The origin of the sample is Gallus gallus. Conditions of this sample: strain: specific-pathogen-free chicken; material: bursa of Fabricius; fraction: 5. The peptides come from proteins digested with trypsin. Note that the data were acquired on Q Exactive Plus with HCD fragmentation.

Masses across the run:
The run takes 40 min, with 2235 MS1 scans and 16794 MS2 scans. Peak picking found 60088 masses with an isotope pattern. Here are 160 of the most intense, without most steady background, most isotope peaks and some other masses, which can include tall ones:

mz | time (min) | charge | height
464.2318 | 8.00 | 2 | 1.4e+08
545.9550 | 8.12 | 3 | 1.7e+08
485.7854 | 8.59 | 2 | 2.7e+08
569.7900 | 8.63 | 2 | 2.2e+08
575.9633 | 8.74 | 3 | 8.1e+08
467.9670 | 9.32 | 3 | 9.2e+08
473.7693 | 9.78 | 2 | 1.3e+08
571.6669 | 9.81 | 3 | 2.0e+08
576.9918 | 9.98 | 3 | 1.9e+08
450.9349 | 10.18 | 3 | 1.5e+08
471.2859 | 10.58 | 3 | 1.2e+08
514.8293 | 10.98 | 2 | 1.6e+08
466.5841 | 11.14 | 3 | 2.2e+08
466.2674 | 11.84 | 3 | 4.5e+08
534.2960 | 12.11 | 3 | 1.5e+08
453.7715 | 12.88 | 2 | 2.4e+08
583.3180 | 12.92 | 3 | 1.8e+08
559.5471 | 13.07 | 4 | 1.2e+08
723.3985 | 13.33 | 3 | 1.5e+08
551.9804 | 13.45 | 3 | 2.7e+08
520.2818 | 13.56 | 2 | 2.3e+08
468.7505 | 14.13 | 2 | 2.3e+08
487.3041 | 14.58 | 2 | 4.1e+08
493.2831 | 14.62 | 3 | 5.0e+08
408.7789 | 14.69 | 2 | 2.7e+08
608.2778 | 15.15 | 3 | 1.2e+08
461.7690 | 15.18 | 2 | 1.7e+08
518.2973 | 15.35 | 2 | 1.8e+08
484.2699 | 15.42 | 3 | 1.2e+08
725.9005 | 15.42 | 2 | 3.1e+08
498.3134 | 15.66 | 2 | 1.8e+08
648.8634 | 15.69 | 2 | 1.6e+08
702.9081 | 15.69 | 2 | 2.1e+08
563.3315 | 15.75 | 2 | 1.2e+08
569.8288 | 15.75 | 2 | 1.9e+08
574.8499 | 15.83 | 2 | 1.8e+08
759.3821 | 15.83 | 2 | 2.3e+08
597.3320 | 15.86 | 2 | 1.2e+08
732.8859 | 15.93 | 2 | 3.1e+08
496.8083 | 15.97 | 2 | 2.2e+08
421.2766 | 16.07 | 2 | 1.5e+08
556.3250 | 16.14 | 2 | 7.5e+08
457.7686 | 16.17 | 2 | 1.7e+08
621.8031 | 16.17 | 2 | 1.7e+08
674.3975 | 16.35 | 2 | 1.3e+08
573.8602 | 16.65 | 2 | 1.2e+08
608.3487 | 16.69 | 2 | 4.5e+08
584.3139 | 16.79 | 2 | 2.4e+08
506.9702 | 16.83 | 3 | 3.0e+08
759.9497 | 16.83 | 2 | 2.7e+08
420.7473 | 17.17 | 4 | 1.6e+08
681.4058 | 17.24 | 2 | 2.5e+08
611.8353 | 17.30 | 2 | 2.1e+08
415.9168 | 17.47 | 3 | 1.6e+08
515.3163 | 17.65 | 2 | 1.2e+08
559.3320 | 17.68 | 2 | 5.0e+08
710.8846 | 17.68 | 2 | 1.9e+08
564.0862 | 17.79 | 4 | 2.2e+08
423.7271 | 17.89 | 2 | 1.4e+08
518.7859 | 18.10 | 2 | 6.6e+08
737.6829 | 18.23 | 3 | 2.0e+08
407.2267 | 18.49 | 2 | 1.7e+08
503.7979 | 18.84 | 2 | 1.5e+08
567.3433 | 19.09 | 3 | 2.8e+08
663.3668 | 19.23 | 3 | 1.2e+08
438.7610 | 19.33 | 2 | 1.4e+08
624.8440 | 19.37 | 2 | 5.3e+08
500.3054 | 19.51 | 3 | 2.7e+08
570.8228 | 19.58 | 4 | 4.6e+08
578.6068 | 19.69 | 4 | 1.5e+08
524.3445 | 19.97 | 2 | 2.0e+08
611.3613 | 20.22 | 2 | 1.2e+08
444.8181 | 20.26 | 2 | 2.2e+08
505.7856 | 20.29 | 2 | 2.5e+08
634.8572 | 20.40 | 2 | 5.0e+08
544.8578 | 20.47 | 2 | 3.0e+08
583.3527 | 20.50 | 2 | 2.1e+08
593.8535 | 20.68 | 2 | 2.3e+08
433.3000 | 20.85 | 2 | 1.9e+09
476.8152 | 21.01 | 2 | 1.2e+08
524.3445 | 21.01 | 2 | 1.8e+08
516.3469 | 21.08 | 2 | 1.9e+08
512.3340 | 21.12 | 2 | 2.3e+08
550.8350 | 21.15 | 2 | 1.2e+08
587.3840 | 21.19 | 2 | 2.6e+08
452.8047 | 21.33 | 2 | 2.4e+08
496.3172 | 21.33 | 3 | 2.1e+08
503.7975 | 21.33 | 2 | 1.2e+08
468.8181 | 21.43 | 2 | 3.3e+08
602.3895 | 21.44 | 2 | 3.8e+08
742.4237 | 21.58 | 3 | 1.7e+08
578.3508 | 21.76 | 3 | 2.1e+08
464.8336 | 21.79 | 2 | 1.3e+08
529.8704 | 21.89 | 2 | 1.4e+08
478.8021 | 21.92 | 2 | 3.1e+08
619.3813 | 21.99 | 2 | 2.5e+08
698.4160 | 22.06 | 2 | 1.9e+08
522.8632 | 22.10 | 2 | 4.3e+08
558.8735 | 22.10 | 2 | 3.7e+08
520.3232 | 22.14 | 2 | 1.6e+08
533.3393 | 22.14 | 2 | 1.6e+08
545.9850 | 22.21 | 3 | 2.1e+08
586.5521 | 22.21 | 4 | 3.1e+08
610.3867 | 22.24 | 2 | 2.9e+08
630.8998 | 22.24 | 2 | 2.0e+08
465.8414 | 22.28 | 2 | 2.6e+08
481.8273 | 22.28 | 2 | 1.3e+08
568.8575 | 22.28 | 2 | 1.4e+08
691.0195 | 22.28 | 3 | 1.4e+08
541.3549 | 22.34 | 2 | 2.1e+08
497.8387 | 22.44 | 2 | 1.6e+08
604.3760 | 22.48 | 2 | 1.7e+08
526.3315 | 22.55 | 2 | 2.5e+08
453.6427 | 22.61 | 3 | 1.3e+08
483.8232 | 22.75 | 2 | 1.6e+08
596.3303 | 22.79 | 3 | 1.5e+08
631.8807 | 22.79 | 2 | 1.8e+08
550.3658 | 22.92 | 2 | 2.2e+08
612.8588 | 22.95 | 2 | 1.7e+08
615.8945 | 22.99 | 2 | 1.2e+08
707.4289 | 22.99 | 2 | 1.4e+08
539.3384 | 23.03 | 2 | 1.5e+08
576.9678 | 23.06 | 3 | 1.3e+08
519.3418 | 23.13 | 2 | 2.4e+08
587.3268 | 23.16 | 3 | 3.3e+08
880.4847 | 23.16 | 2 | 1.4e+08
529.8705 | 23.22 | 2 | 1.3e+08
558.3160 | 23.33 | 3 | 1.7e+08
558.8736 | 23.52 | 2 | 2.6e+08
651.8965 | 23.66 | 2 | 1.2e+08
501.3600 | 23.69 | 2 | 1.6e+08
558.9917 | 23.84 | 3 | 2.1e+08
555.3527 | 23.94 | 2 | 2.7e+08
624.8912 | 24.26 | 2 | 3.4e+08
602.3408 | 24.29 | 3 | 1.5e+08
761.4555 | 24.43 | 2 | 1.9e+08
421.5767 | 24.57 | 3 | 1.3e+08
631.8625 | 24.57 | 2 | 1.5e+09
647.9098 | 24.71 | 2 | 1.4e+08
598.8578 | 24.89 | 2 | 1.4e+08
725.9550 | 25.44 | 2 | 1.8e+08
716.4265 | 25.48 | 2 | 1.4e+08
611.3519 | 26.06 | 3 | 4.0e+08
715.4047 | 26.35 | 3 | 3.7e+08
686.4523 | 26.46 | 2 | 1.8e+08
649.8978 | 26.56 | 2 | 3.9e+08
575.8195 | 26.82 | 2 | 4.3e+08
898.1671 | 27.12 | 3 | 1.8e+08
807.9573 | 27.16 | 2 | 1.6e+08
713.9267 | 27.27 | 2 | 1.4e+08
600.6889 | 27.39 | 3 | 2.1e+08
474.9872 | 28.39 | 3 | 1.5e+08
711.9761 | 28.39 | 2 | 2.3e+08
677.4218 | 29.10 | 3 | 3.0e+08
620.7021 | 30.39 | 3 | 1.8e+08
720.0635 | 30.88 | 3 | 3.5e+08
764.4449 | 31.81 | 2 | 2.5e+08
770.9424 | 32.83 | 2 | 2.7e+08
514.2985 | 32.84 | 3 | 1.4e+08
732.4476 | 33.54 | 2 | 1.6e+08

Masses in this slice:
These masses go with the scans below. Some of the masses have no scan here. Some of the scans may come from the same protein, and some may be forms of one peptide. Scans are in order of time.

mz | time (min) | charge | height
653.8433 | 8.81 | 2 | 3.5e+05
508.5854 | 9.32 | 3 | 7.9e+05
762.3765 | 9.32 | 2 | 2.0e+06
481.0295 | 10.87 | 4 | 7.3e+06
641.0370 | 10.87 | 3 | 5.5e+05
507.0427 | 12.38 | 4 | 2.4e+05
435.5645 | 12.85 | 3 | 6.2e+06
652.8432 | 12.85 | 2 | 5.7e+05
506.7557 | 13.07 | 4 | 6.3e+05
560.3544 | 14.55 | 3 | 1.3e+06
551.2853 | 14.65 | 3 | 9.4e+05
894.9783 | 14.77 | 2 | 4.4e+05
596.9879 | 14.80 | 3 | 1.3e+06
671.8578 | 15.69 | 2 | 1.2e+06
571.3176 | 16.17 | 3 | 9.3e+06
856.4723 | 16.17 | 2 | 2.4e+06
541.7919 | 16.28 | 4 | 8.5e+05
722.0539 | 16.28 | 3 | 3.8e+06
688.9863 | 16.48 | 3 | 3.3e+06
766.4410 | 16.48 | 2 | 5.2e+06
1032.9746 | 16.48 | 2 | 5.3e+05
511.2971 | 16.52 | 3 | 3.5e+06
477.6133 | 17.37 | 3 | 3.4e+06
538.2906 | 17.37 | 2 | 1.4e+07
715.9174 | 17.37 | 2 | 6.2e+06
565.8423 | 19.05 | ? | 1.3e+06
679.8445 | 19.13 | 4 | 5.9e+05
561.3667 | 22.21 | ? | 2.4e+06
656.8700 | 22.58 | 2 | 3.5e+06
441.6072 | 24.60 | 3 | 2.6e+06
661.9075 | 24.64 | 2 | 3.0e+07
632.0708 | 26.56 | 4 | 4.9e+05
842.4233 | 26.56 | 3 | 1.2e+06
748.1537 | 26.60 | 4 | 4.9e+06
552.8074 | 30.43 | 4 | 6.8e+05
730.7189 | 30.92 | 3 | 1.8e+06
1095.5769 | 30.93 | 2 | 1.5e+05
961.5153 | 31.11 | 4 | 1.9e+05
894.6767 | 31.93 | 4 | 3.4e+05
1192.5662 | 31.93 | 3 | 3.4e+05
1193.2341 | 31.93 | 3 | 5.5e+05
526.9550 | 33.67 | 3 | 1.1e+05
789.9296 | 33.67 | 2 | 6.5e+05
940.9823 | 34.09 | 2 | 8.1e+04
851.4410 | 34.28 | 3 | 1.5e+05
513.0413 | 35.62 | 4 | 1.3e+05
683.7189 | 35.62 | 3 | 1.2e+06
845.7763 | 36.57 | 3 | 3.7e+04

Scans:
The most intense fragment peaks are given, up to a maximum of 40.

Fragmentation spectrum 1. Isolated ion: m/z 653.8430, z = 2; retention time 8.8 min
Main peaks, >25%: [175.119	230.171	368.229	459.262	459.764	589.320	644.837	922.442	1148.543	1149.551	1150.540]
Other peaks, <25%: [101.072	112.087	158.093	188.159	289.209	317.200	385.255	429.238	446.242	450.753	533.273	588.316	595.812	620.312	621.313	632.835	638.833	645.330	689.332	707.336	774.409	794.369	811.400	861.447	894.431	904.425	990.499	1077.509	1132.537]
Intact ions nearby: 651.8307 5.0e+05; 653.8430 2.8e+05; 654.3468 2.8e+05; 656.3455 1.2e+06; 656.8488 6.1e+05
Top candidate: (+229.16)-SESSSSQPLR 0.99
Labelled peaks: 101.072 [Q immonium] | 112.087 [R-NH3 immonium] | 158.093 [y1-NH3] | 175.119 [y1] | 230.171 [intact tag] | 289.209 [a1] | 317.200 [b1] | 368.229 [y3-NH3] | 385.255 [y3] | 446.242 [b2] | 533.273 [b3] | 620.312 [b4] | 644.837 [precursor-H2O++] | 645.330 [precursor-NH3++] | 689.332 [b5-H2O] | 707.336 [b5] | 774.409 [y7] | 794.369 [b6] | 861.447 [y8] | 894.431 [a7] | 904.425 [b7-H2O] | 922.442 [b7] | 990.499 [y9]

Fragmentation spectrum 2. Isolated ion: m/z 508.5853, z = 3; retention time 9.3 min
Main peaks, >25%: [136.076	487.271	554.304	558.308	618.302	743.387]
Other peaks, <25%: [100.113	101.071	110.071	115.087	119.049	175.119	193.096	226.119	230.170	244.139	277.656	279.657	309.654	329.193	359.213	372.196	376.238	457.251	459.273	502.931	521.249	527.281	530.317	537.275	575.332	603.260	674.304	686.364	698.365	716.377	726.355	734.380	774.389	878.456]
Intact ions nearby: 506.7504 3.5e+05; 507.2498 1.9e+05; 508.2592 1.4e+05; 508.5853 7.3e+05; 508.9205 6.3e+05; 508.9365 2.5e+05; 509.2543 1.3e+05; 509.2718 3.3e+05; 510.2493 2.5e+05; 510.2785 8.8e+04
Top candidate: (+229.16)-EQAQGYPQM(+15.99)AR 0.99
Labelled peaks: 101.071 [Q immonium] | 136.076 [Y immonium] | 175.119 [y1] | 226.119 [internal-PQ] | 230.170 [intact tag] | 277.656 [y5-CH4SO++] | 309.654 [y5++] | 329.193 [y3-CH4SO] | 359.213 [b1] | 457.251 [y4-CH4SO] | 459.273 [a2] | 487.271 [b2] | 521.249 [y4] | 530.317 [a3] | 554.304 [y5-CH4SO] | 558.308 [b3] | 618.302 [y5] | 686.364 [b4] | 726.355 [b5-NH3] | 743.387 [b5] | 774.389 [y7-CH4SO]

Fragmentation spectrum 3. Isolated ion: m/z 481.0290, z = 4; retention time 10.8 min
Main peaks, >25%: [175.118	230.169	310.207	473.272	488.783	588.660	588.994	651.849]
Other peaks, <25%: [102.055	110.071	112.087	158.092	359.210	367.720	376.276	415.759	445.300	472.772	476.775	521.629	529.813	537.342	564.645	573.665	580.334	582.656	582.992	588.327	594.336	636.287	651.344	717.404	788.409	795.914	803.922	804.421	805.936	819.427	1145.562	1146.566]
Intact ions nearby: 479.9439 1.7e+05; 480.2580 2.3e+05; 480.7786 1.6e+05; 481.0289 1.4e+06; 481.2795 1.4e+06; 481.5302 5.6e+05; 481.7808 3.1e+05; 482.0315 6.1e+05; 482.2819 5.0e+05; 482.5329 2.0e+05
Top candidate: (+229.16)-ENK(+229.16)DLEDSK(+229.16)R 0.99
Labelled peaks: 102.055 [E immonium] | 112.087 [R-NH3 immonium] | 158.092 [y1-NH3] | 175.118 [y1] | 230.169 [intact tag] | 310.207 [y3++] | 359.210 [b1] | 367.720 [y4++] | 415.759 [b3++] | 473.272 [b4++] | 476.775 [precursor-NH3++++] | 488.783 [y6++] | 521.629 [y9+++] | 529.813 [b5++] | 582.992 [b9+++] | 594.336 [b6++] | 651.849 [b7++] | 717.404 [y4-NH3]

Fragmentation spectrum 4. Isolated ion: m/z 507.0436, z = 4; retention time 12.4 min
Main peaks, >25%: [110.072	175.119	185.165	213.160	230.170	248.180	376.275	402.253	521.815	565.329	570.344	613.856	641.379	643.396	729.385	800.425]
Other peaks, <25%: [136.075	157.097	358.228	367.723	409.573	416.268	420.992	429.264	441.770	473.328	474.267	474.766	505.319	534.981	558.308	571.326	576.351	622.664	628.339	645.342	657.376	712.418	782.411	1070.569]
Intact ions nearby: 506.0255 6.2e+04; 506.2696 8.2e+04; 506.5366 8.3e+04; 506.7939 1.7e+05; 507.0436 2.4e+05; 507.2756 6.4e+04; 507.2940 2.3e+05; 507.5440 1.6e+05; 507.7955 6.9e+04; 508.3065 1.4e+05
Top candidate: (+229.16)-ATPAAASPSSAASPRPK(+229.16) 0.99
Labelled peaks: 230.170 [intact tag] | 376.275 [y1] | 402.253 [b2] | 409.573 [y10+++] | 473.328 [y2] | 521.815 [y8++] | 565.329 [y9++] | 570.344 [b4] | 613.856 [y10++] | 641.379 [b5] | 657.376 [y11++] | 712.418 [b6] | 1070.569 [b10]

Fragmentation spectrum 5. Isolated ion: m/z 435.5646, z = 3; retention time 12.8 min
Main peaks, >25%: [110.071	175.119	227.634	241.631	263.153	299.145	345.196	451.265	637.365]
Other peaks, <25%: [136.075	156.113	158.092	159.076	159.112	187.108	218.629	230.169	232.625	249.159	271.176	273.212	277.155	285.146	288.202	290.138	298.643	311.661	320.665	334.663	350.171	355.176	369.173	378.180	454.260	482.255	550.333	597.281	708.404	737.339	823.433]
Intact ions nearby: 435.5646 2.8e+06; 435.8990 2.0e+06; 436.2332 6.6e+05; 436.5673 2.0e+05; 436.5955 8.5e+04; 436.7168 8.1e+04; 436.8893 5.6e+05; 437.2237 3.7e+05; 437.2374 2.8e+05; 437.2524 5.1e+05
Top candidate: (+229.16)-DHDASVYLR 0.99
Labelled peaks: 110.071 [H immonium] | 136.075 [Y immonium] | 158.092 [y1-NH3] | 159.076 [internal-AS] | 159.112 [internal-SV-CO] | 175.119 [y1] | 187.108 [internal-SV] | 230.169 [intact tag] | 232.625 [b2-H2O++] | 241.631 [b2++] | 249.159 [internal-YL-CO] | 271.176 [y2-NH3] | 277.155 [internal-YL] | 288.202 [y2] | 290.138 [b3-H2O++] | 299.145 [b3++] | 334.663 [b4++] | 345.196 [b1] | 350.171 [internal-SVY] | 369.173 [b5-H2O++] | 378.180 [b5++] | 451.265 [y3] | 454.260 [a2] | 482.255 [b2] | 550.333 [y4] | 597.281 [b3] | 637.365 [y5] | 708.404 [y6] | 737.339 [b5-H2O] | 823.433 [y7]

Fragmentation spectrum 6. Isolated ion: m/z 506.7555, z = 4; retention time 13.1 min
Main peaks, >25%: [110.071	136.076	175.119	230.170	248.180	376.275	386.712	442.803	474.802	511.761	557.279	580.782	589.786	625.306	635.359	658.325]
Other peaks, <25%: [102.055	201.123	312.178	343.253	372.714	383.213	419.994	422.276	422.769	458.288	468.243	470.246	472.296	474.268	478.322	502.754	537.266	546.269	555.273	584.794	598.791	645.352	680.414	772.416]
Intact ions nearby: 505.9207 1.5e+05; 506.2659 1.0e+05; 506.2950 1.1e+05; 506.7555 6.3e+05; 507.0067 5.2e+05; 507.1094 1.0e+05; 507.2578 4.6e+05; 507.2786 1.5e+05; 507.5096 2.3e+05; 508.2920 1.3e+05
Top candidate: (+229.16)-ELYHYSSSAVTSSAHR 0.98
Labelled peaks: 102.055 [E immonium] | 110.071 [H immonium] | 136.076 [Y immonium] | 175.119 [y1] | 201.123 [internal-VT] | 230.170 [intact tag] | 312.178 [y2] | 383.213 [y3] | 386.712 [b4++] | 468.243 [b5++] | 470.246 [y4] | 472.296 [b2] | 502.754 [b6-H2O++] | 511.761 [b6++] | 546.269 [b7-H2O++] | 555.273 [b7++] | 557.279 [y5] | 589.786 [b8-H2O++] | 598.791 [b8++] | 625.306 [b9-H2O++] | 635.359 [b3] | 658.325 [y6] | 772.416 [b4]

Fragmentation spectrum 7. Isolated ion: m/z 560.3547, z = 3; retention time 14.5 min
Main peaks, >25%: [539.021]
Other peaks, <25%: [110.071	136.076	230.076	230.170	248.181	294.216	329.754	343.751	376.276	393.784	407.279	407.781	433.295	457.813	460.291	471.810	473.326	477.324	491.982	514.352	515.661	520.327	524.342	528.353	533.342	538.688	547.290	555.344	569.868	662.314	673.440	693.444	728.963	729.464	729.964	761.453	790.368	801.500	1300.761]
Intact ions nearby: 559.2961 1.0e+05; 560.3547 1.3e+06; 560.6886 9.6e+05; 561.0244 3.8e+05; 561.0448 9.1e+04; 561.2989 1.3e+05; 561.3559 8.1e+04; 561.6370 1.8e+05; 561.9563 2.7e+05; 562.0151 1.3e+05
Top candidate: (+229.16)-K(+229.16)VQQLM(+15.99)TK(+229.16) 0.99
Labelled peaks: 230.170 [intact tag] | 294.216 [b1++] | 343.751 [b2++] | 376.276 [y1] | 407.781 [b3++] | 471.810 [b4++] | 477.324 [y2] | 528.353 [b5++] | 539.021 [precursor-CH4SO+++] | 673.440 [y4-CH4SO] | 801.500 [y5-CH4SO]

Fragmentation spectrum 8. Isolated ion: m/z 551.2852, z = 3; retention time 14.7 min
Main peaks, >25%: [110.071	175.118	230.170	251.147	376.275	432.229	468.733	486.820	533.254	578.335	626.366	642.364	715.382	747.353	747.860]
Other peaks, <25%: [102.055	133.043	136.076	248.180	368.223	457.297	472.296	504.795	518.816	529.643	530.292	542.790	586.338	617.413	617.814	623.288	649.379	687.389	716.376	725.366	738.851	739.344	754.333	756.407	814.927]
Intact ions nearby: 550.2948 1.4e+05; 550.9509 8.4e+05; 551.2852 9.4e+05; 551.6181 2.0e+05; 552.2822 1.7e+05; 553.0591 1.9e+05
Top candidate: (+229.16)-DSPLNSC(+57.02)ASDK(+229.16) 0.80
Labelled peaks: 133.043 [C(cam) immonium] | 230.170 [intact tag] | 376.275 [y1] | 432.229 [b2] | 578.335 [y3] | 642.364 [b4] | 756.407 [b5]

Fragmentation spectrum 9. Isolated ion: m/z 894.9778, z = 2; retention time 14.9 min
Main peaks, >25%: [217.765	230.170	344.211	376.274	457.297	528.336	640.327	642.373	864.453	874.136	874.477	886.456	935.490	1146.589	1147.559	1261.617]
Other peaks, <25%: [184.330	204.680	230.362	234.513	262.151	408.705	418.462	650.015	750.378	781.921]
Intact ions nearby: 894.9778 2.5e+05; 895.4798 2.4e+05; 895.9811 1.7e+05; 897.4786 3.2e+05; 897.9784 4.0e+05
Top candidate: (+229.16)-NLANPDANTGTDK(+229.16) 0.99
Labelled peaks: 230.170 [intact tag] | 344.211 [b1] | 376.274 [y1] | 457.297 [b2] | 528.336 [b3] | 642.373 [b4] | 864.453 [y6] | 886.456 [precursor-NH3++] | 935.490 [y7] | 1147.559 [y9] | 1261.617 [y10]

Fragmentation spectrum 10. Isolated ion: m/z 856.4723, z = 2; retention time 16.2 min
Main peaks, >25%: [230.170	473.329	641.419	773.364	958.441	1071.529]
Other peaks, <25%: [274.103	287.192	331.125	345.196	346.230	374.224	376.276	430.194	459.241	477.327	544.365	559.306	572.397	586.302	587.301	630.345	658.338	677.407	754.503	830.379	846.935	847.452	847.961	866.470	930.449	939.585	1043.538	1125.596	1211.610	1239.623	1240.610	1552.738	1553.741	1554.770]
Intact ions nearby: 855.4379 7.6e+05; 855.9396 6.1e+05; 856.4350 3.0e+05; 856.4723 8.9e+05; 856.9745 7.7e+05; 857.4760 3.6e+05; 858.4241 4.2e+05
Top candidate: (+229.16)-DNQADGQLPAPK(+229.16) 0.99
Labelled peaks: 230.170 [intact tag] | 345.196 [b1] | 376.276 [y1] | 459.241 [b2] | 473.329 [y2] | 544.365 [y3] | 559.306 [a3] | 587.301 [b3] | 630.345 [a4] | 641.419 [y4] | 658.338 [b4] | 754.503 [y5] | 773.364 [b5] | 830.379 [b6] | 847.961 [precursor-NH3++] | 930.449 [a7] | 939.585 [y7] | 958.441 [b7] | 1043.538 [a8] | 1071.529 [b8] | 1239.623 [b10]

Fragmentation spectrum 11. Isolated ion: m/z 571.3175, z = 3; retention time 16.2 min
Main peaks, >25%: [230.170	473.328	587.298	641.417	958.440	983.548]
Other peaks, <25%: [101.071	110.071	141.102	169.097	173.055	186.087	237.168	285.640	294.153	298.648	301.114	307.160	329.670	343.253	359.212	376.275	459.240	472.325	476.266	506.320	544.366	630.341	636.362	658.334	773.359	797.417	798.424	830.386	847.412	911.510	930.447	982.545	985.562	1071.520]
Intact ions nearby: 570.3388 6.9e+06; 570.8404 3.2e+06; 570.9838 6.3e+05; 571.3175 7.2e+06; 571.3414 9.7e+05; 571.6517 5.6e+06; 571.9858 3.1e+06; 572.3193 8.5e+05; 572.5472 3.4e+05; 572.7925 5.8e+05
Same neutral mass as scan 10, in a different charge state and at about the same time. The peaks in common include that scan's b5, b6, b7, b8, y1, y2, y3 and y4.
Top candidate: (+229.16)-DNQADGQLPAPK(+229.16) 0.99
Labelled peaks: 101.071 [Q immonium] | 141.102 [internal-PA-CO] | 169.097 [internal-PA] | 173.055 [internal-DG] | 186.087 [internal-GQ] | 230.170 [intact tag] | 237.168 [y2++] | 301.114 [internal-DGQ] | 376.275 [y1] | 459.240 [b2] | 473.328 [y2] | 544.366 [y3] | 587.298 [b3] | 630.341 [a4] | 641.417 [y4] | 658.334 [b4] | 773.359 [b5] | 830.386 [b6] | 930.447 [a7] | 958.440 [b7] | 1071.520 [b8]

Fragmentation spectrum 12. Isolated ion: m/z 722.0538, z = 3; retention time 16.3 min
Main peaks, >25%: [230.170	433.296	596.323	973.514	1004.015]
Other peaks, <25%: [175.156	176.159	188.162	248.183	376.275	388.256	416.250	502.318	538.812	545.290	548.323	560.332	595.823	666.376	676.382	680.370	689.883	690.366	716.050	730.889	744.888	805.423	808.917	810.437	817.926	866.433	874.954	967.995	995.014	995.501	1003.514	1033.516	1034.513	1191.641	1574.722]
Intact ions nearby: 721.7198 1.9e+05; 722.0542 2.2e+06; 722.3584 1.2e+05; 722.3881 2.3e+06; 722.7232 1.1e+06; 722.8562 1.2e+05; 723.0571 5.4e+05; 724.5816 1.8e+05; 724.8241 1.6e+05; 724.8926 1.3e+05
Top candidate: (+229.16)-WESSK(+229.16)DPAEQN(+0.98)GK(+229.16) 0.99
Labelled peaks: 230.170 [intact tag] | 376.275 [y1] | 388.256 [a1] | 416.250 [b1] | 433.296 [y2] | 538.812 [b5++] | 545.290 [b2] | 548.323 [y3] | 596.323 [b6++] | 676.382 [y4] | 680.370 [b8++] | 716.050 [precursor-H2O+++] | 744.888 [b9++] | 805.423 [y5] | 808.917 [b10++] | 810.437 [y11++] | 866.433 [b11++] | 874.954 [y12++] | 973.514 [y7] | 1191.641 [b6]

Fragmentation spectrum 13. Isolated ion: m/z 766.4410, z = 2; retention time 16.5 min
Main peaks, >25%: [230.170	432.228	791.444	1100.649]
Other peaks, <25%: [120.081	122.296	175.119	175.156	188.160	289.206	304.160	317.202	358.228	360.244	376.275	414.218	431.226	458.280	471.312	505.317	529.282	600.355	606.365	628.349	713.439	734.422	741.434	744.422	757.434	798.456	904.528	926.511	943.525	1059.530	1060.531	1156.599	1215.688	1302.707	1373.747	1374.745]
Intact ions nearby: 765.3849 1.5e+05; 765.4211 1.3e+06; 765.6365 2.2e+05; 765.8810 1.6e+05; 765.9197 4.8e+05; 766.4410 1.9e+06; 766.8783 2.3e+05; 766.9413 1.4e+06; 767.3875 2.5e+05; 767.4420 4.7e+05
Top candidate: (+229.16)-SDPVIGQTEK(+229.16) 0.99
Labelled peaks: 230.170 [intact tag] | 289.206 [a1] | 317.202 [b1] | 376.275 [y1] | 414.218 [b2-H2O] | 432.228 [b2] | 505.317 [y2] | 529.282 [b3] | 600.355 [a4] | 606.365 [y3] | 628.349 [b4] | 713.439 [a5] | 734.422 [y4] | 741.434 [b5] | 757.434 [precursor-H2O++] | 791.444 [y5] | 798.456 [b6] | 904.528 [y6] | 926.511 [b7] | 1100.649 [y8] | 1156.599 [b9]

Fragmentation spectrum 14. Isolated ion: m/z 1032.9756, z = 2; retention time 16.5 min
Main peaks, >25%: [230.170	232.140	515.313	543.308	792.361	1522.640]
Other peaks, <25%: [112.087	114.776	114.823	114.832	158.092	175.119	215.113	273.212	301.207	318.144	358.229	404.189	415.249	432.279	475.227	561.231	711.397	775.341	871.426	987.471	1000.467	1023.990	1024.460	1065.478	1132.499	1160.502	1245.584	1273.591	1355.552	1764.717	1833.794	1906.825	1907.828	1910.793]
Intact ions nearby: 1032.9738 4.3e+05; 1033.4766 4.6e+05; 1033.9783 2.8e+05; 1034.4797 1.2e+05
Top candidate: (+229.16)-AGGQPAC(+57.02)EC(+57.02)LPGYAGDGR 0.99
Labelled peaks: 112.087 [R-NH3 immonium] | 158.092 [y1-NH3] | 175.119 [y1] | 215.113 [y2-NH3] | 230.170 [intact tag] | 232.140 [y2] | 273.212 [a1] | 301.207 [b1] | 318.144 [internal-PGY] | 358.229 [b2] | 404.189 [y4] | 415.249 [b3] | 475.227 [y5] | 515.313 [a4] | 543.308 [b4] | 561.231 [internal-PGYAGD] | 711.397 [b6] | 775.341 [y8-NH3] | 792.361 [y8] | 871.426 [b7] | 1000.467 [b8] | 1024.460 [precursor-NH3++] | 1065.478 [y10] | 1132.499 [a9] | 1160.502 [b9] | 1245.584 [a10] | 1273.591 [b10] | 1522.640 [y14] | 1833.794 [b16]

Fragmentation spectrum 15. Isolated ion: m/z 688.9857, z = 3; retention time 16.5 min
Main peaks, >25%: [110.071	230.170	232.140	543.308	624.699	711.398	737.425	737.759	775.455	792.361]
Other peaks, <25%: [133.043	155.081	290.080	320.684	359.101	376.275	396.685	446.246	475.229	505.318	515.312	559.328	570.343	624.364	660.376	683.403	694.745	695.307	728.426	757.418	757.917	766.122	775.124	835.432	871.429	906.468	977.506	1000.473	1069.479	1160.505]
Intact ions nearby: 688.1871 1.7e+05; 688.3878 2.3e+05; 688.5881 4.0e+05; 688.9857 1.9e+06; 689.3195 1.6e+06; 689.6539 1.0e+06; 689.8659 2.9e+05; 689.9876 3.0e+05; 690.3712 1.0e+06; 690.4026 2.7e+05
Same neutral mass as scan 14, in a different charge state and at about the same time. The peaks in common include that scan's b4, b6, b7, b8, b9, y2, y5 and y8.
Top candidate: (+229.16)-AGGQPAC(+57.02)EC(+57.02)LPGYAGDGR 0.99
Labelled peaks: 133.043 [C(cam) immonium] | 230.170 [intact tag] | 232.140 [y2] | 396.685 [y8++] | 475.229 [y5] | 515.312 [a4] | 543.308 [b4] | 683.403 [a6] | 695.307 [y7] | 711.398 [b6] | 792.361 [y8] | 871.429 [b7] | 1000.473 [b8] | 1160.505 [b9]

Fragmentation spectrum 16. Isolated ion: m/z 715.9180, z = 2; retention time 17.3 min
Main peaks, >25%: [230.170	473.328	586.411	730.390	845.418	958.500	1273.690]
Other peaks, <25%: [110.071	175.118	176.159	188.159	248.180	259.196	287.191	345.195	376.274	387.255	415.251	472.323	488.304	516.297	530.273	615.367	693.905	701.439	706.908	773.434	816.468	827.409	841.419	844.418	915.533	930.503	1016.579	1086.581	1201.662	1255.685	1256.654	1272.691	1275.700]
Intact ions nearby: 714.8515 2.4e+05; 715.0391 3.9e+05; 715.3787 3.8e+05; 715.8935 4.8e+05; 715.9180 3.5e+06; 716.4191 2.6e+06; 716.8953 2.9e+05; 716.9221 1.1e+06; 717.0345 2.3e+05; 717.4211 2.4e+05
Top candidate: (+229.16)-GQTVDDIPK(+229.16) 0.99
Labelled peaks: 230.170 [intact tag] | 259.196 [a1] | 287.191 [b1] | 376.274 [y1] | 387.255 [a2] | 415.251 [b2] | 473.328 [y2] | 488.304 [a3] | 516.297 [b3] | 586.411 [y3] | 615.367 [b4] | 701.439 [y4] | 706.908 [precursor-H2O++] | 730.390 [b5] | 816.468 [y5] | 827.409 [b6-H2O] | 845.418 [b6] | 915.533 [y6] | 930.503 [a7] | 958.500 [b7] | 1016.579 [y7]

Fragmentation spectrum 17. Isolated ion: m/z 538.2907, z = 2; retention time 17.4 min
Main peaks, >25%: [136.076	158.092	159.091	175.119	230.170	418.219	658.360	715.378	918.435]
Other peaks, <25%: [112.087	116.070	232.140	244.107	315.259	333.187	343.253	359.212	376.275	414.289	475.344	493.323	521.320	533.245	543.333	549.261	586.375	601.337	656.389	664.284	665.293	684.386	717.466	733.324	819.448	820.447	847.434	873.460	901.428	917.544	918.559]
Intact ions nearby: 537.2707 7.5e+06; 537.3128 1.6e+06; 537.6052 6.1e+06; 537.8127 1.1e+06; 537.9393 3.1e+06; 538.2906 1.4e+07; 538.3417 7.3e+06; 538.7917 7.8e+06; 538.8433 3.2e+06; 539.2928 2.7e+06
Top candidate: (+229.16)-IAEDGWR 0.99
Labelled peaks: 112.087 [R-NH3 immonium] | 158.092 [y1-NH3] | 159.091 [W immonium] | 175.119 [y1] | 230.170 [intact tag] | 244.107 [internal-GW] | 315.259 [a1] | 343.253 [b1] | 414.289 [b2] | 418.219 [y3] | 533.245 [y4] | 543.333 [b3] | 658.360 [b4] | 715.378 [b5] | 733.324 [y6]

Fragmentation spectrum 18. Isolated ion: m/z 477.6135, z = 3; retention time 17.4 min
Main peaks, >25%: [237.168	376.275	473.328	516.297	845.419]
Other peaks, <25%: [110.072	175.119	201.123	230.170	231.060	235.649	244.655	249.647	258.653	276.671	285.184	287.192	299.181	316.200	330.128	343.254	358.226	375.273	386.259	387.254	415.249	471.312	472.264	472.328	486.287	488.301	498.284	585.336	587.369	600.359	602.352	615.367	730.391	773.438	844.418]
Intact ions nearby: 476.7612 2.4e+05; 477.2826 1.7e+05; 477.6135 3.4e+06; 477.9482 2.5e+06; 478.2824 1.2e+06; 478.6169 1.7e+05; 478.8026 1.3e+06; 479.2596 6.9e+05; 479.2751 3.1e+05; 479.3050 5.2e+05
Same neutral mass as scan 16, at another charge and at about the same time. Shared peaks include scan 16's b1, b2, b3, b4, b5, b6, y1 and y2.
Top candidate: (+229.16)-GQTVDDIPK(+229.16) 0.99
Labelled peaks: 201.123 [internal-TV] | 230.170 [intact tag] | 231.060 [internal-DD] | 237.168 [y2++] | 287.192 [b1] | 330.128 [internal-VDD] | 376.275 [y1] | 387.254 [a2] | 415.249 [b2] | 473.328 [y2] | 488.301 [a3] | 498.284 [b3-H2O] | 516.297 [b3] | 587.369 [a4] | 615.367 [b4] | 730.391 [b5] | 845.419 [b6]

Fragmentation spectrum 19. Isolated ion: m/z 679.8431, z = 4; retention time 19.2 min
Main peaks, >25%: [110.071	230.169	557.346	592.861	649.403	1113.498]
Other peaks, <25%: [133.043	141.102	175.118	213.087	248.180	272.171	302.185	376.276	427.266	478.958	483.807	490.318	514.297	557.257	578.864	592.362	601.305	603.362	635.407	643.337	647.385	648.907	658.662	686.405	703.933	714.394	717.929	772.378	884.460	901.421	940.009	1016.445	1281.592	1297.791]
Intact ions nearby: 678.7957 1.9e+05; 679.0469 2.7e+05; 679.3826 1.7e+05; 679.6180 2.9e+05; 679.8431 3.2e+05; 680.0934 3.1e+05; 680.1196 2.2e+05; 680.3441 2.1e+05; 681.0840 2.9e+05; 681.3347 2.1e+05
Top candidate: not identified

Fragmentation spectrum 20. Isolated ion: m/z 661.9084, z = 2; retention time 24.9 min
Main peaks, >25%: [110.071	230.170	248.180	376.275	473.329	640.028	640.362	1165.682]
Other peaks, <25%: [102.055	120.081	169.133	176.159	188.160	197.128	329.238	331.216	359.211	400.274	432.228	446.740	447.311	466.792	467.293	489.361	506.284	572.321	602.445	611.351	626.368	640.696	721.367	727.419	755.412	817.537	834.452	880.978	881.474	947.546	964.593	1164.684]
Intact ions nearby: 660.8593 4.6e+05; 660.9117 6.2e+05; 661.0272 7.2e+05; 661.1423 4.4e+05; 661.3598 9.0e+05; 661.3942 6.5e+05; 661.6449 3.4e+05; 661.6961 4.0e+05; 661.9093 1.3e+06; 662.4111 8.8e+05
Top candidate: (+229.16)-EFSQIIK(+229.16) 0.99
Labelled peaks: 102.055 [E immonium] | 120.081 [F immonium] | 230.170 [intact tag] | 331.216 [a1] | 359.211 [b1] | 376.275 [y1] | 489.361 [y2] | 506.284 [b2] | 602.445 [y3] | 721.367 [b4] | 817.537 [y5] | 834.452 [b5] | 947.546 [b6] | 964.593 [y6]

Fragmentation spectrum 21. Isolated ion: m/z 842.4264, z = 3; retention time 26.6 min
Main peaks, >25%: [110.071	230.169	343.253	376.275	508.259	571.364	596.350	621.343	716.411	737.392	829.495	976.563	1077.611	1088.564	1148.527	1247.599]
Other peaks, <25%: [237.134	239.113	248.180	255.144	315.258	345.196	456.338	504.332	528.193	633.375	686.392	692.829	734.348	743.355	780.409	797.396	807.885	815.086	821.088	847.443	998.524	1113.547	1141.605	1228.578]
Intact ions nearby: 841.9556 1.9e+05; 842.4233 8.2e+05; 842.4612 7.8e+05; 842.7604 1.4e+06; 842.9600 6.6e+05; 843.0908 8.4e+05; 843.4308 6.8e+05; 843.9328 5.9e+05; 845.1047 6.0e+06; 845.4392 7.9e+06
Top candidate: (+229.16)-DYLPEGEDVHTFLM(+15.99)EQK(+229.16) 0.99
Labelled peaks: 110.071 [H immonium] | 230.169 [intact tag] | 237.134 [internal-VH] | 239.113 [internal-HT] | 345.196 [b1] | 376.275 [y1] | 504.332 [y2] | 508.259 [b2] | 528.193 [internal-PEGED] | 621.343 [b3] | 633.375 [y3] | 692.829 [b10++] | 716.411 [y4-CH4SO] | 734.348 [b11-H2O++] | 743.355 [b11++] | 780.409 [y4] | 807.885 [b12-H2O++] | 821.088 [precursor-CH4SO+++] | 829.495 [y5-CH4SO] | 847.443 [b5] | 976.563 [y6-CH4SO] | 1077.611 [y7-CH4SO] | 1141.605 [y7] | 1148.527 [b8] | 1247.599 [b9]

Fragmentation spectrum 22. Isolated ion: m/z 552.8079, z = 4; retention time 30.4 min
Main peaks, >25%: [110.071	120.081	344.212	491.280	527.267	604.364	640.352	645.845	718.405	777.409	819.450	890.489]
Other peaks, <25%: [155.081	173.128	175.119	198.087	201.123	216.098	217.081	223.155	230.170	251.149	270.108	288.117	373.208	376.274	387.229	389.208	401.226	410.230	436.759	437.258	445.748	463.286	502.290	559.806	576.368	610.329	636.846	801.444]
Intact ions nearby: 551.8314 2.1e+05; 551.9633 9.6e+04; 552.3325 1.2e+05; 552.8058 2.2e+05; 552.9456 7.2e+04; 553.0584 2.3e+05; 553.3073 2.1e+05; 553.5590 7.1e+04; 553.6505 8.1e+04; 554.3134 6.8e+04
Top candidate: (+229.16)-NFLNTVATDIIHLHSQR 0.99
Labelled peaks: 110.071 [H immonium] | 120.081 [F immonium] | 173.128 [internal-TV-CO] | 175.119 [y1] | 198.087 [internal-NT-H2O] | 201.123 [internal-TV] | 216.098 [internal-NT] | 217.081 [internal-TD] | 223.155 [internal-IH-CO] | 230.170 [intact tag] | 251.149 [internal-IH] | 270.108 [internal-ATD-H2O] | 288.117 [internal-ATD] | 344.212 [b1] | 373.208 [internal-TVAT] | 389.208 [y6++] | 445.748 [y7++] | 463.286 [a2] | 491.280 [b2] | 502.290 [y8++] | 527.267 [y4] | 559.806 [y9++] | 576.368 [a3] | 604.364 [b3] | 610.329 [y10++] | 636.846 [y11-H2O++] | 640.352 [y5] | 645.845 [y11++] | 718.405 [b4] | 777.409 [y6] | 801.444 [b5-H2O] | 819.450 [b5] | 890.489 [y7]

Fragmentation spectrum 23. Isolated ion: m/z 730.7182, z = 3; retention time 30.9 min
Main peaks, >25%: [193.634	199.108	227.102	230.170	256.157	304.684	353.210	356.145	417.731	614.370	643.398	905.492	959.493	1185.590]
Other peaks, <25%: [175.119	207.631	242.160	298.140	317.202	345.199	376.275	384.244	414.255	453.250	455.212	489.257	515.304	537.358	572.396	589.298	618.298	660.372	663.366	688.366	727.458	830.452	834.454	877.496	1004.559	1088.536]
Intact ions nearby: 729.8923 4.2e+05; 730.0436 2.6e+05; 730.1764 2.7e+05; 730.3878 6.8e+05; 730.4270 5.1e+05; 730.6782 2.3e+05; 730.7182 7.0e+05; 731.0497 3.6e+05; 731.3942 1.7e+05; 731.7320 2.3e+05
Top candidate: (+229.16)-SPPPPEAVPEEVLEQWR with an M+1 precursor 0.99
Labelled peaks: 175.119 [y1] | 230.170 [intact tag] | 298.140 [internal-PEA] | 317.202 [b1] | 356.145 [internal-PEE] | 414.255 [b2] | 455.212 [internal-VPEE] | 489.257 [y3] | 589.298 [internal-PPPPEA] | 618.298 [y4] | 830.452 [y6] | 834.454 [b6] | 877.496 [a7] | 905.492 [b7] | 959.493 [y7] | 1004.559 [b8] | 1088.536 [y8] | 1185.590 [y9]

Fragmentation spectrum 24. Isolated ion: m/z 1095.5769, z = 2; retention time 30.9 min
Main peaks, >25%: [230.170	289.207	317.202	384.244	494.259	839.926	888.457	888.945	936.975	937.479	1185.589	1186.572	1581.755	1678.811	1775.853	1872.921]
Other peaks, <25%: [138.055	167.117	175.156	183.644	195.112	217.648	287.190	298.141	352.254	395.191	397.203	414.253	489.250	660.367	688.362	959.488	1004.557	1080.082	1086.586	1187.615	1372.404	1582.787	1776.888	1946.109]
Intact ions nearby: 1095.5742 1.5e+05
Top candidate: (+229.16)-SPPPPEAVPEEVLEQWR with an M+1 precursor 0.75
Labelled peaks: 167.117 [internal-PP-CO] | 195.112 [internal-PP] | 230.170 [intact tag] | 289.207 [a1] | 298.141 [internal-PEA] | 317.202 [b1] | 395.191 [internal-PPEA] | 414.253 [b2] | 489.250 [y3] | 494.259 [internal-PPEAV] | 839.926 [y14++] | 888.457 [y15++] | 936.975 [y16++] | 937.479 [y16++ M+1] | 959.488 [y7] | 1004.557 [b8] | 1185.589 [y9] | 1678.811 [y14] | 1872.921 [y16]

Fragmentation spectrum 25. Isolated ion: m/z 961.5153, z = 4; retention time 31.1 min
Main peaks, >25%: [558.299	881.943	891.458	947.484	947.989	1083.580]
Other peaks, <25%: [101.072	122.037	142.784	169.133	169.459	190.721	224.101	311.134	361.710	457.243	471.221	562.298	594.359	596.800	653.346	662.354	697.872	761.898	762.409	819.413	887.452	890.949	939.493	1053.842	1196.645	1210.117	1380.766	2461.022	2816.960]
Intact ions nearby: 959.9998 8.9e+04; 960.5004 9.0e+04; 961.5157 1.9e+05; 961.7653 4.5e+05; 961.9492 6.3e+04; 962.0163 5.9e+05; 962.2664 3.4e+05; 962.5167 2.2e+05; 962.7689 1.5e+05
Top candidate: (+229.16)-GAVHQLC(+57.02)QSLAGANSGLPSGSAAVAILPVTLDTPANR 0.90
Labelled peaks: 101.072 [Q immonium] | 361.710 [b5++] | 457.243 [y4] | 471.221 [internal-PSGSAA] | 558.299 [y5] | 562.298 [b8++] | 594.359 [b4] | 596.800 [b9-H2O++] | 653.346 [b10-H2O++] | 662.354 [b10++] | 697.872 [b11++] | 761.898 [b13++] | 881.943 [b16-H2O++] | 887.452 [y8] | 890.949 [b16++] | 891.458 [b16++ M+1] | 947.484 [b17++] | 947.989 [b17++ M+1] | 1083.580 [y10] | 1196.645 [y11] | 1380.766 [y13]

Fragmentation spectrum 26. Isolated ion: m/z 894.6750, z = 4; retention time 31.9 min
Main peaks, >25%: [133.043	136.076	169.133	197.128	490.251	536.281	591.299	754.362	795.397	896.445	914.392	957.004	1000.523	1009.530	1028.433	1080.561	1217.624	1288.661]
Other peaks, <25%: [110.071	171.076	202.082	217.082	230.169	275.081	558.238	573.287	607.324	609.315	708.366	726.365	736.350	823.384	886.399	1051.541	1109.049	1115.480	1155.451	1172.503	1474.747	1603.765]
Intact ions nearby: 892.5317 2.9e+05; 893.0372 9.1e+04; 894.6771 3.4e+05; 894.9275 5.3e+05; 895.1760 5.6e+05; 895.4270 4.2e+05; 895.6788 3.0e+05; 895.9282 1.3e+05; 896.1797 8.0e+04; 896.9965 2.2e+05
Top candidate: (+229.16)-METYC(+57.02)NSGSTDTSPVIESVAHALTSTAPYTR 0.99
Labelled peaks: 110.071 [H immonium] | 133.043 [C(cam) immonium] | 136.076 [Y immonium] | 169.133 [internal-PV-CO] | 197.128 [internal-PV] | 202.082 [internal-NS] | 217.082 [internal-TD] | 230.169 [intact tag] | 275.081 [internal-C(+57.02)N] | 490.251 [b2] | 536.281 [y4] | 573.287 [b3-H2O] | 591.299 [b3] | 607.324 [y5] | 609.315 [y11++] | 708.366 [y6] | 726.365 [a4] | 736.350 [b4-H2O] | 754.362 [b4] | 795.397 [y7] | 886.399 [a5] | 896.445 [y8] | 914.392 [b5] | 957.004 [y18++] | 1000.523 [y19++] | 1009.530 [y9] | 1028.433 [b6] | 1080.561 [y10] | 1155.451 [b8-NH3] | 1217.624 [y11] | 1288.661 [y12] | 1474.747 [y14]

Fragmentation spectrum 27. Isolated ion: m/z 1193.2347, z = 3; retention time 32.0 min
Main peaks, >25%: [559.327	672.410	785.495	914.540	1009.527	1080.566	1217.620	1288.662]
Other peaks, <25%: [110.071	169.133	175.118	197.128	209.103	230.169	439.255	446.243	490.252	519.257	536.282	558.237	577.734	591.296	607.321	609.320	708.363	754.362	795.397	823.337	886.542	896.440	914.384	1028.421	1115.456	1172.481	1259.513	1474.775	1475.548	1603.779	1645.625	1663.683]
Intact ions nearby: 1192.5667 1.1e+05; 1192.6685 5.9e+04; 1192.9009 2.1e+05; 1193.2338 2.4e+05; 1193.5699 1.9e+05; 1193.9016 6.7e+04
Top candidate: (+229.16)-METYC(+57.02)NSGSTDTSPVIESVAHALTSTAPYTR with an M+2 precursor 0.99
Labelled peaks: 110.071 [H immonium] | 169.133 [internal-PV-CO] | 175.118 [y1] | 197.128 [internal-PV] | 209.103 [internal-AH] | 230.169 [intact tag] | 439.255 [internal-PVIE] | 490.252 [b2] | 519.257 [y4-NH3] | 536.282 [y4] | 591.296 [b3] | 607.321 [y5] | 609.320 [y11++] | 708.363 [y6] | 754.362 [b4] | 795.397 [y7] | 896.440 [y8] | 914.384 [b5] | 1009.527 [y9] | 1028.421 [b6] | 1080.566 [y10] | 1115.456 [b7] | 1172.481 [b8] | 1217.620 [y11] | 1259.513 [b9] | 1288.662 [y12] | 1474.775 [y14] | 1603.779 [y15] | 1663.683 [b13]

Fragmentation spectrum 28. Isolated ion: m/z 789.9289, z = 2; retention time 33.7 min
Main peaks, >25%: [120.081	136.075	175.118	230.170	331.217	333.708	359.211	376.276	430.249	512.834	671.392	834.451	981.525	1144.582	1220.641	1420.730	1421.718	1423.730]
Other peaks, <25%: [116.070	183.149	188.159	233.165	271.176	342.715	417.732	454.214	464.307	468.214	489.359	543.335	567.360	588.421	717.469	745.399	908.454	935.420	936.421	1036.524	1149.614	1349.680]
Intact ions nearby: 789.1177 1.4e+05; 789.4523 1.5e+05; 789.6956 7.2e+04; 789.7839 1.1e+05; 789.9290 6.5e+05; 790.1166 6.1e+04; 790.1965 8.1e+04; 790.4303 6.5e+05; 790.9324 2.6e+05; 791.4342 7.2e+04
Top candidate: (+229.16)-EALQYFYFLR 0.99
Labelled peaks: 120.081 [F immonium] | 136.075 [Y immonium] | 175.118 [y1] | 230.170 [intact tag] | 271.176 [y2-NH3] | 331.217 [a1] | 359.211 [b1] | 430.249 [b2] | 543.335 [b3] | 671.392 [b4] | 745.399 [y5] | 834.451 [b5] | 908.454 [y6] | 981.525 [b6] | 1036.524 [y7] | 1144.582 [b7] | 1149.614 [y8] | 1220.641 [y9]

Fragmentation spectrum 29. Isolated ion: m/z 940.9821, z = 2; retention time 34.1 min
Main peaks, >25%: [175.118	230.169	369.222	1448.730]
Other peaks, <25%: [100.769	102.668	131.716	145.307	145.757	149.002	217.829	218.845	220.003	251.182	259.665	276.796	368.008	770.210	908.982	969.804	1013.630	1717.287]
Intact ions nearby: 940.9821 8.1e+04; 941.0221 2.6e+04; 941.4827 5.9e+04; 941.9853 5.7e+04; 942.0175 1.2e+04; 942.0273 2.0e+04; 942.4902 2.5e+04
Top candidate: not identified

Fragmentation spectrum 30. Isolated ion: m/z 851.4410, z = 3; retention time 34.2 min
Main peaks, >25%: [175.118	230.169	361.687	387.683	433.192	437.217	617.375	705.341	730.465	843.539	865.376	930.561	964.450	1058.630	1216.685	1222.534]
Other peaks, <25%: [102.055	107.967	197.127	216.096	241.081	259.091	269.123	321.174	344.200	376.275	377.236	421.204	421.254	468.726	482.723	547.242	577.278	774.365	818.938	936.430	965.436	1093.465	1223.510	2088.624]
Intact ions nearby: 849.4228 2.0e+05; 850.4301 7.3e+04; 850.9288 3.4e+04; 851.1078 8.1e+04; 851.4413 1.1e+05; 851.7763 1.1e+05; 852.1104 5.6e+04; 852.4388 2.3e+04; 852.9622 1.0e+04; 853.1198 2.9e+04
Top candidate: (+229.16)-EAM(+15.99)QC(+57.02)VEELSAQSLLPVFVR with an M+1 precursor 0.99
Labelled peaks: 102.055 [E immonium] | 175.118 [y1] | 197.127 [internal-PV] | 216.096 [internal-QS] | 230.169 [intact tag] | 241.081 [internal-EE-H2O] | 259.091 [internal-EE] | 421.254 [y3] | 577.278 [b3] | 617.375 [y5] | 705.341 [b4] | 730.465 [y6] | 843.539 [y7] | 865.376 [b5] | 930.561 [y8] | 964.450 [b6] | 1058.630 [y9] | 1093.465 [b7] | 1216.685 [y11] | 1222.534 [b8]

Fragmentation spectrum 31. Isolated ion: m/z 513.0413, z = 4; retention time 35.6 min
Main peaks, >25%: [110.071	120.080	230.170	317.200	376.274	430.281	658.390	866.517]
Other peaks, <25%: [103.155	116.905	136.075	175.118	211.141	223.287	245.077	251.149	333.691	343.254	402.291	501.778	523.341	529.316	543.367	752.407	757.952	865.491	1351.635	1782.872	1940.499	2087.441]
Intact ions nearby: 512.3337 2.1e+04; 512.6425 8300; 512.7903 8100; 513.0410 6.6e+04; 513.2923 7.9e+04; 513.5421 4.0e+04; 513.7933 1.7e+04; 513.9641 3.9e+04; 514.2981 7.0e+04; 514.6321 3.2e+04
Top candidate: (+229.16)-SIIDEFLHINDFK(+229.16) 0.99
Labelled peaks: 110.071 [H immonium] | 120.080 [F immonium] | 230.170 [intact tag] | 245.077 [internal-DE] | 251.149 [internal-LH] | 317.200 [b1] | 376.274 [y1] | 402.291 [a2] | 430.281 [b2] | 501.778 [y6++] | 523.341 [y2] | 543.367 [b3] | 658.390 [b4] | 752.407 [y4] | 865.491 [y5]

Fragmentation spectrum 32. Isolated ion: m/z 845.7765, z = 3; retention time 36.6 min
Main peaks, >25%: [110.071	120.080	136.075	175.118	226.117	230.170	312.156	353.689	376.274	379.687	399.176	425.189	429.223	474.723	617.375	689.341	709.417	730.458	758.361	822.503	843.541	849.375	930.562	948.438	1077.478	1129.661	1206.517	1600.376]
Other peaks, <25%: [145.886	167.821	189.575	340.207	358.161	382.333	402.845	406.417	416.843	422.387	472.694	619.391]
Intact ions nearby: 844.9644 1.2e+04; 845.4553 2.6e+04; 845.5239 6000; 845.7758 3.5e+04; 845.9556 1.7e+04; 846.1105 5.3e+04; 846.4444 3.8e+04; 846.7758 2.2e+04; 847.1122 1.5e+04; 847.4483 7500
Top candidate: (+229.16)-EAMQC(+57.02)VEELSAQSLLPVFVR 0.99
Labelled peaks: 120.080 [F immonium] | 175.118 [y1] | 230.170 [intact tag] | 617.375 [y5] | 689.341 [b4] | 730.458 [y6] | 843.541 [y7] | 849.375 [b5] | 930.562 [y8] | 948.438 [b6] | 1077.478 [b7] | 1129.661 [y10] | 1206.517 [b8]

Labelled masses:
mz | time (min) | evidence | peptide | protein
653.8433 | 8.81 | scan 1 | (+229.16)-SESSSSQPLR | Ubiquilin-4 (Q5ZLR8)
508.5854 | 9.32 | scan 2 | (+229.16)-EQAQGYPQM(+15.99)AR | NAGA
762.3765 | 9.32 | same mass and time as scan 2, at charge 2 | (+229.16)-EQAQGYPQM(+15.99)AR | NAGA
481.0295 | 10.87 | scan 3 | (+229.16)-ENK(+229.16)DLEDSK(+229.16)R | GOLM1
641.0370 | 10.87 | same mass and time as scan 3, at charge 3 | (+229.16)-ENK(+229.16)DLEDSK(+229.16)R | GOLM1
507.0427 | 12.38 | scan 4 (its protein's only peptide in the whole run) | (+229.16)-ATPAAASPSSAASPRPK(+229.16) | MAP7D1 (rests on one peptide)
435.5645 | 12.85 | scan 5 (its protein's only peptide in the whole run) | (+229.16)-DHDASVYLR | SARDH (rests on one peptide)
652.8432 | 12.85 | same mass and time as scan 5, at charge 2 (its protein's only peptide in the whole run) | (+229.16)-DHDASVYLR | SARDH (rests on one peptide)
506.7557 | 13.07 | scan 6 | (+229.16)-ELYHYSSSAVTSSAHR | NID2
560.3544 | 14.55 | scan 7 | (+229.16)-K(+229.16)VQQLM(+15.99)TK(+229.16) | EIF4G3
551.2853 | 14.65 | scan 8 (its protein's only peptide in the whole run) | (+229.16)-DSPLNSC(+57.02)ASDK(+229.16) (uncertain) | RLF, if the peptide is right (rests on one peptide)
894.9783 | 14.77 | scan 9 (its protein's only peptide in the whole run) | (+229.16)-NLANPDANTGTDK(+229.16) | NF-kappa-B-repressing factor (Q5ZHZ7) (rests on one peptide)
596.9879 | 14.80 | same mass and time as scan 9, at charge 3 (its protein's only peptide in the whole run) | (+229.16)-NLANPDANTGTDK(+229.16) | NF-kappa-B-repressing factor (Q5ZHZ7) (rests on one peptide)
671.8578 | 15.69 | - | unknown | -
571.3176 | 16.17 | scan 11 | (+229.16)-DNQADGQLPAPK(+229.16) | GOLM1
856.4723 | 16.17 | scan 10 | (+229.16)-DNQADGQLPAPK(+229.16) | GOLM1
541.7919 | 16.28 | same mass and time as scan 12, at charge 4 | (+229.16)-WESSK(+229.16)DPAEQN(+0.98)GK(+229.16) | EIF4G3
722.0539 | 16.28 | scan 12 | (+229.16)-WESSK(+229.16)DPAEQN(+0.98)GK(+229.16) | EIF4G3
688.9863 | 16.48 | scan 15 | (+229.16)-AGGQPAC(+57.02)EC(+57.02)LPGYAGDGR | NID2
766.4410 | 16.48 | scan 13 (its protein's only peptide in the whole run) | (+229.16)-SDPVIGQTEK(+229.16) | SEC31B (rests on one peptide)
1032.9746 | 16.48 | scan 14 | (+229.16)-AGGQPAC(+57.02)EC(+57.02)LPGYAGDGR | NID2
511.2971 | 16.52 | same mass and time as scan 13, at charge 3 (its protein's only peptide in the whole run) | (+229.16)-SDPVIGQTEK(+229.16) | SEC31B (rests on one peptide)
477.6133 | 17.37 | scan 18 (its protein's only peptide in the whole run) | (+229.16)-GQTVDDIPK(+229.16) | CCDC25 (rests on one peptide)
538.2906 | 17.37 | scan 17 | (+229.16)-IAEDGWR | NAGA
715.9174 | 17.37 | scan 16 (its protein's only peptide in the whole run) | (+229.16)-GQTVDDIPK(+229.16) | CCDC25 (rests on one peptide)
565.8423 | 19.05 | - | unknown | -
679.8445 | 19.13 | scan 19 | unknown | -
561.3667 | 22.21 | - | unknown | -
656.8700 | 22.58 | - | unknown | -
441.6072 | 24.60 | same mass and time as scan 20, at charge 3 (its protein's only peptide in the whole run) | (+229.16)-EFSQIIK(+229.16) | Fumarate hydratase, mitochondrial (A0A8V0Y9B0) (rests on one peptide)
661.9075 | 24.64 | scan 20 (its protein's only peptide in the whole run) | (+229.16)-EFSQIIK(+229.16) | Fumarate hydratase, mitochondrial (A0A8V0Y9B0) (rests on one peptide)
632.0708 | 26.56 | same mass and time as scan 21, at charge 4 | (+229.16)-DYLPEGEDVHTFLM(+15.99)EQK(+229.16) | EIF4G3
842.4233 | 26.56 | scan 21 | (+229.16)-DYLPEGEDVHTFLM(+15.99)EQK(+229.16) | EIF4G3
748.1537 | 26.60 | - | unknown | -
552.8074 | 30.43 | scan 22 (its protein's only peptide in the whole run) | (+229.16)-NFLNTVATDIIHLHSQR | ABCF3 (rests on one peptide)
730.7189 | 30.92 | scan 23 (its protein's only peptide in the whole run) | (+229.16)-SPPPPEAVPEEVLEQWR with an M+1 precursor | NF-kappa-B-repressing factor (Q5ZHZ7) (rests on one peptide)
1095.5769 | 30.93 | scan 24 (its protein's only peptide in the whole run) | (+229.16)-SPPPPEAVPEEVLEQWR with an M+1 precursor (uncertain) | NF-kappa-B-repressing factor (Q5ZHZ7), if the peptide is right (rests on one peptide)
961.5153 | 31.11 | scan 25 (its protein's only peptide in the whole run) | (+229.16)-GAVHQLC(+57.02)QSLAGANSGLPSGSAAVAILPVTLDTPANR | QDPR (rests on one peptide)
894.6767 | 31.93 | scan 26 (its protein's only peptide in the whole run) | (+229.16)-METYC(+57.02)NSGSTDTSPVIESVAHALTSTAPYTR | BDH1 (rests on one peptide)
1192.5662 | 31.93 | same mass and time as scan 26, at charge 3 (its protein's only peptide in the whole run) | (+229.16)-METYC(+57.02)NSGSTDTSPVIESVAHALTSTAPYTR | BDH1 (rests on one peptide)
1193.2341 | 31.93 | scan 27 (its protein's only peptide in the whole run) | (+229.16)-METYC(+57.02)NSGSTDTSPVIESVAHALTSTAPYTR with an M+2 precursor | BDH1 (rests on one peptide)
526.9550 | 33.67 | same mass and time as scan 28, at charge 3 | (+229.16)-EALQYFYFLR | NUP93
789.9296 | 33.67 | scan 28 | (+229.16)-EALQYFYFLR | NUP93
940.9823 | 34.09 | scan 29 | unknown | -
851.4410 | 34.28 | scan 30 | (+229.16)-EAM(+15.99)QC(+57.02)VEELSAQSLLPVFVR with an M+1 precursor | EIF4G3
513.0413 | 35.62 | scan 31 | (+229.16)-SIIDEFLHINDFK(+229.16) | EIF4G3
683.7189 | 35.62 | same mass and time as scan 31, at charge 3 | (+229.16)-SIIDEFLHINDFK(+229.16) | EIF4G3
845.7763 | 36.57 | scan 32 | (+229.16)-EAMQC(+57.02)VEELSAQSLLPVFVR | EIF4G3

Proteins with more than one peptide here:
- Scans 2 and 17: 2 peptides of Alpha-N-acetylgalactosaminidase (NAGA, Q90744). These scans cover residues 45-51 and 148-158 of its 405 residues.
- Scans 3, 10 and 11: 2 peptides of Golgi membrane protein 1 (GOLM1, A0A8V0XUQ5). These scans cover residues 179-200 of its 374 residues.
- Scans 6, 14 and 15: 2 peptides of Nidogen 2 (NID2, A0A8V0ZB31). These scans cover residues 547-562 and 748-765 of its 1325 residues.
- Scans 7, 12, 21, 30, 31 and 32: 5 peptides of Eukaryotic translation initiation factor 4 gamma 3 (EIF4G3, A0A8V0ZAW7). These scans cover residues 1178-1185, 1394-1426, 1551-1567 and 1715-1727 of its 1751 residues.
- Scans 9 and 23: 2 peptides of NF-kappa-B-repressing factor (RCJMB04_31o11, Q5ZHZ7). These scans cover residues 2-18 and 254-266 of its 768 residues. Scan 24 may belong here too.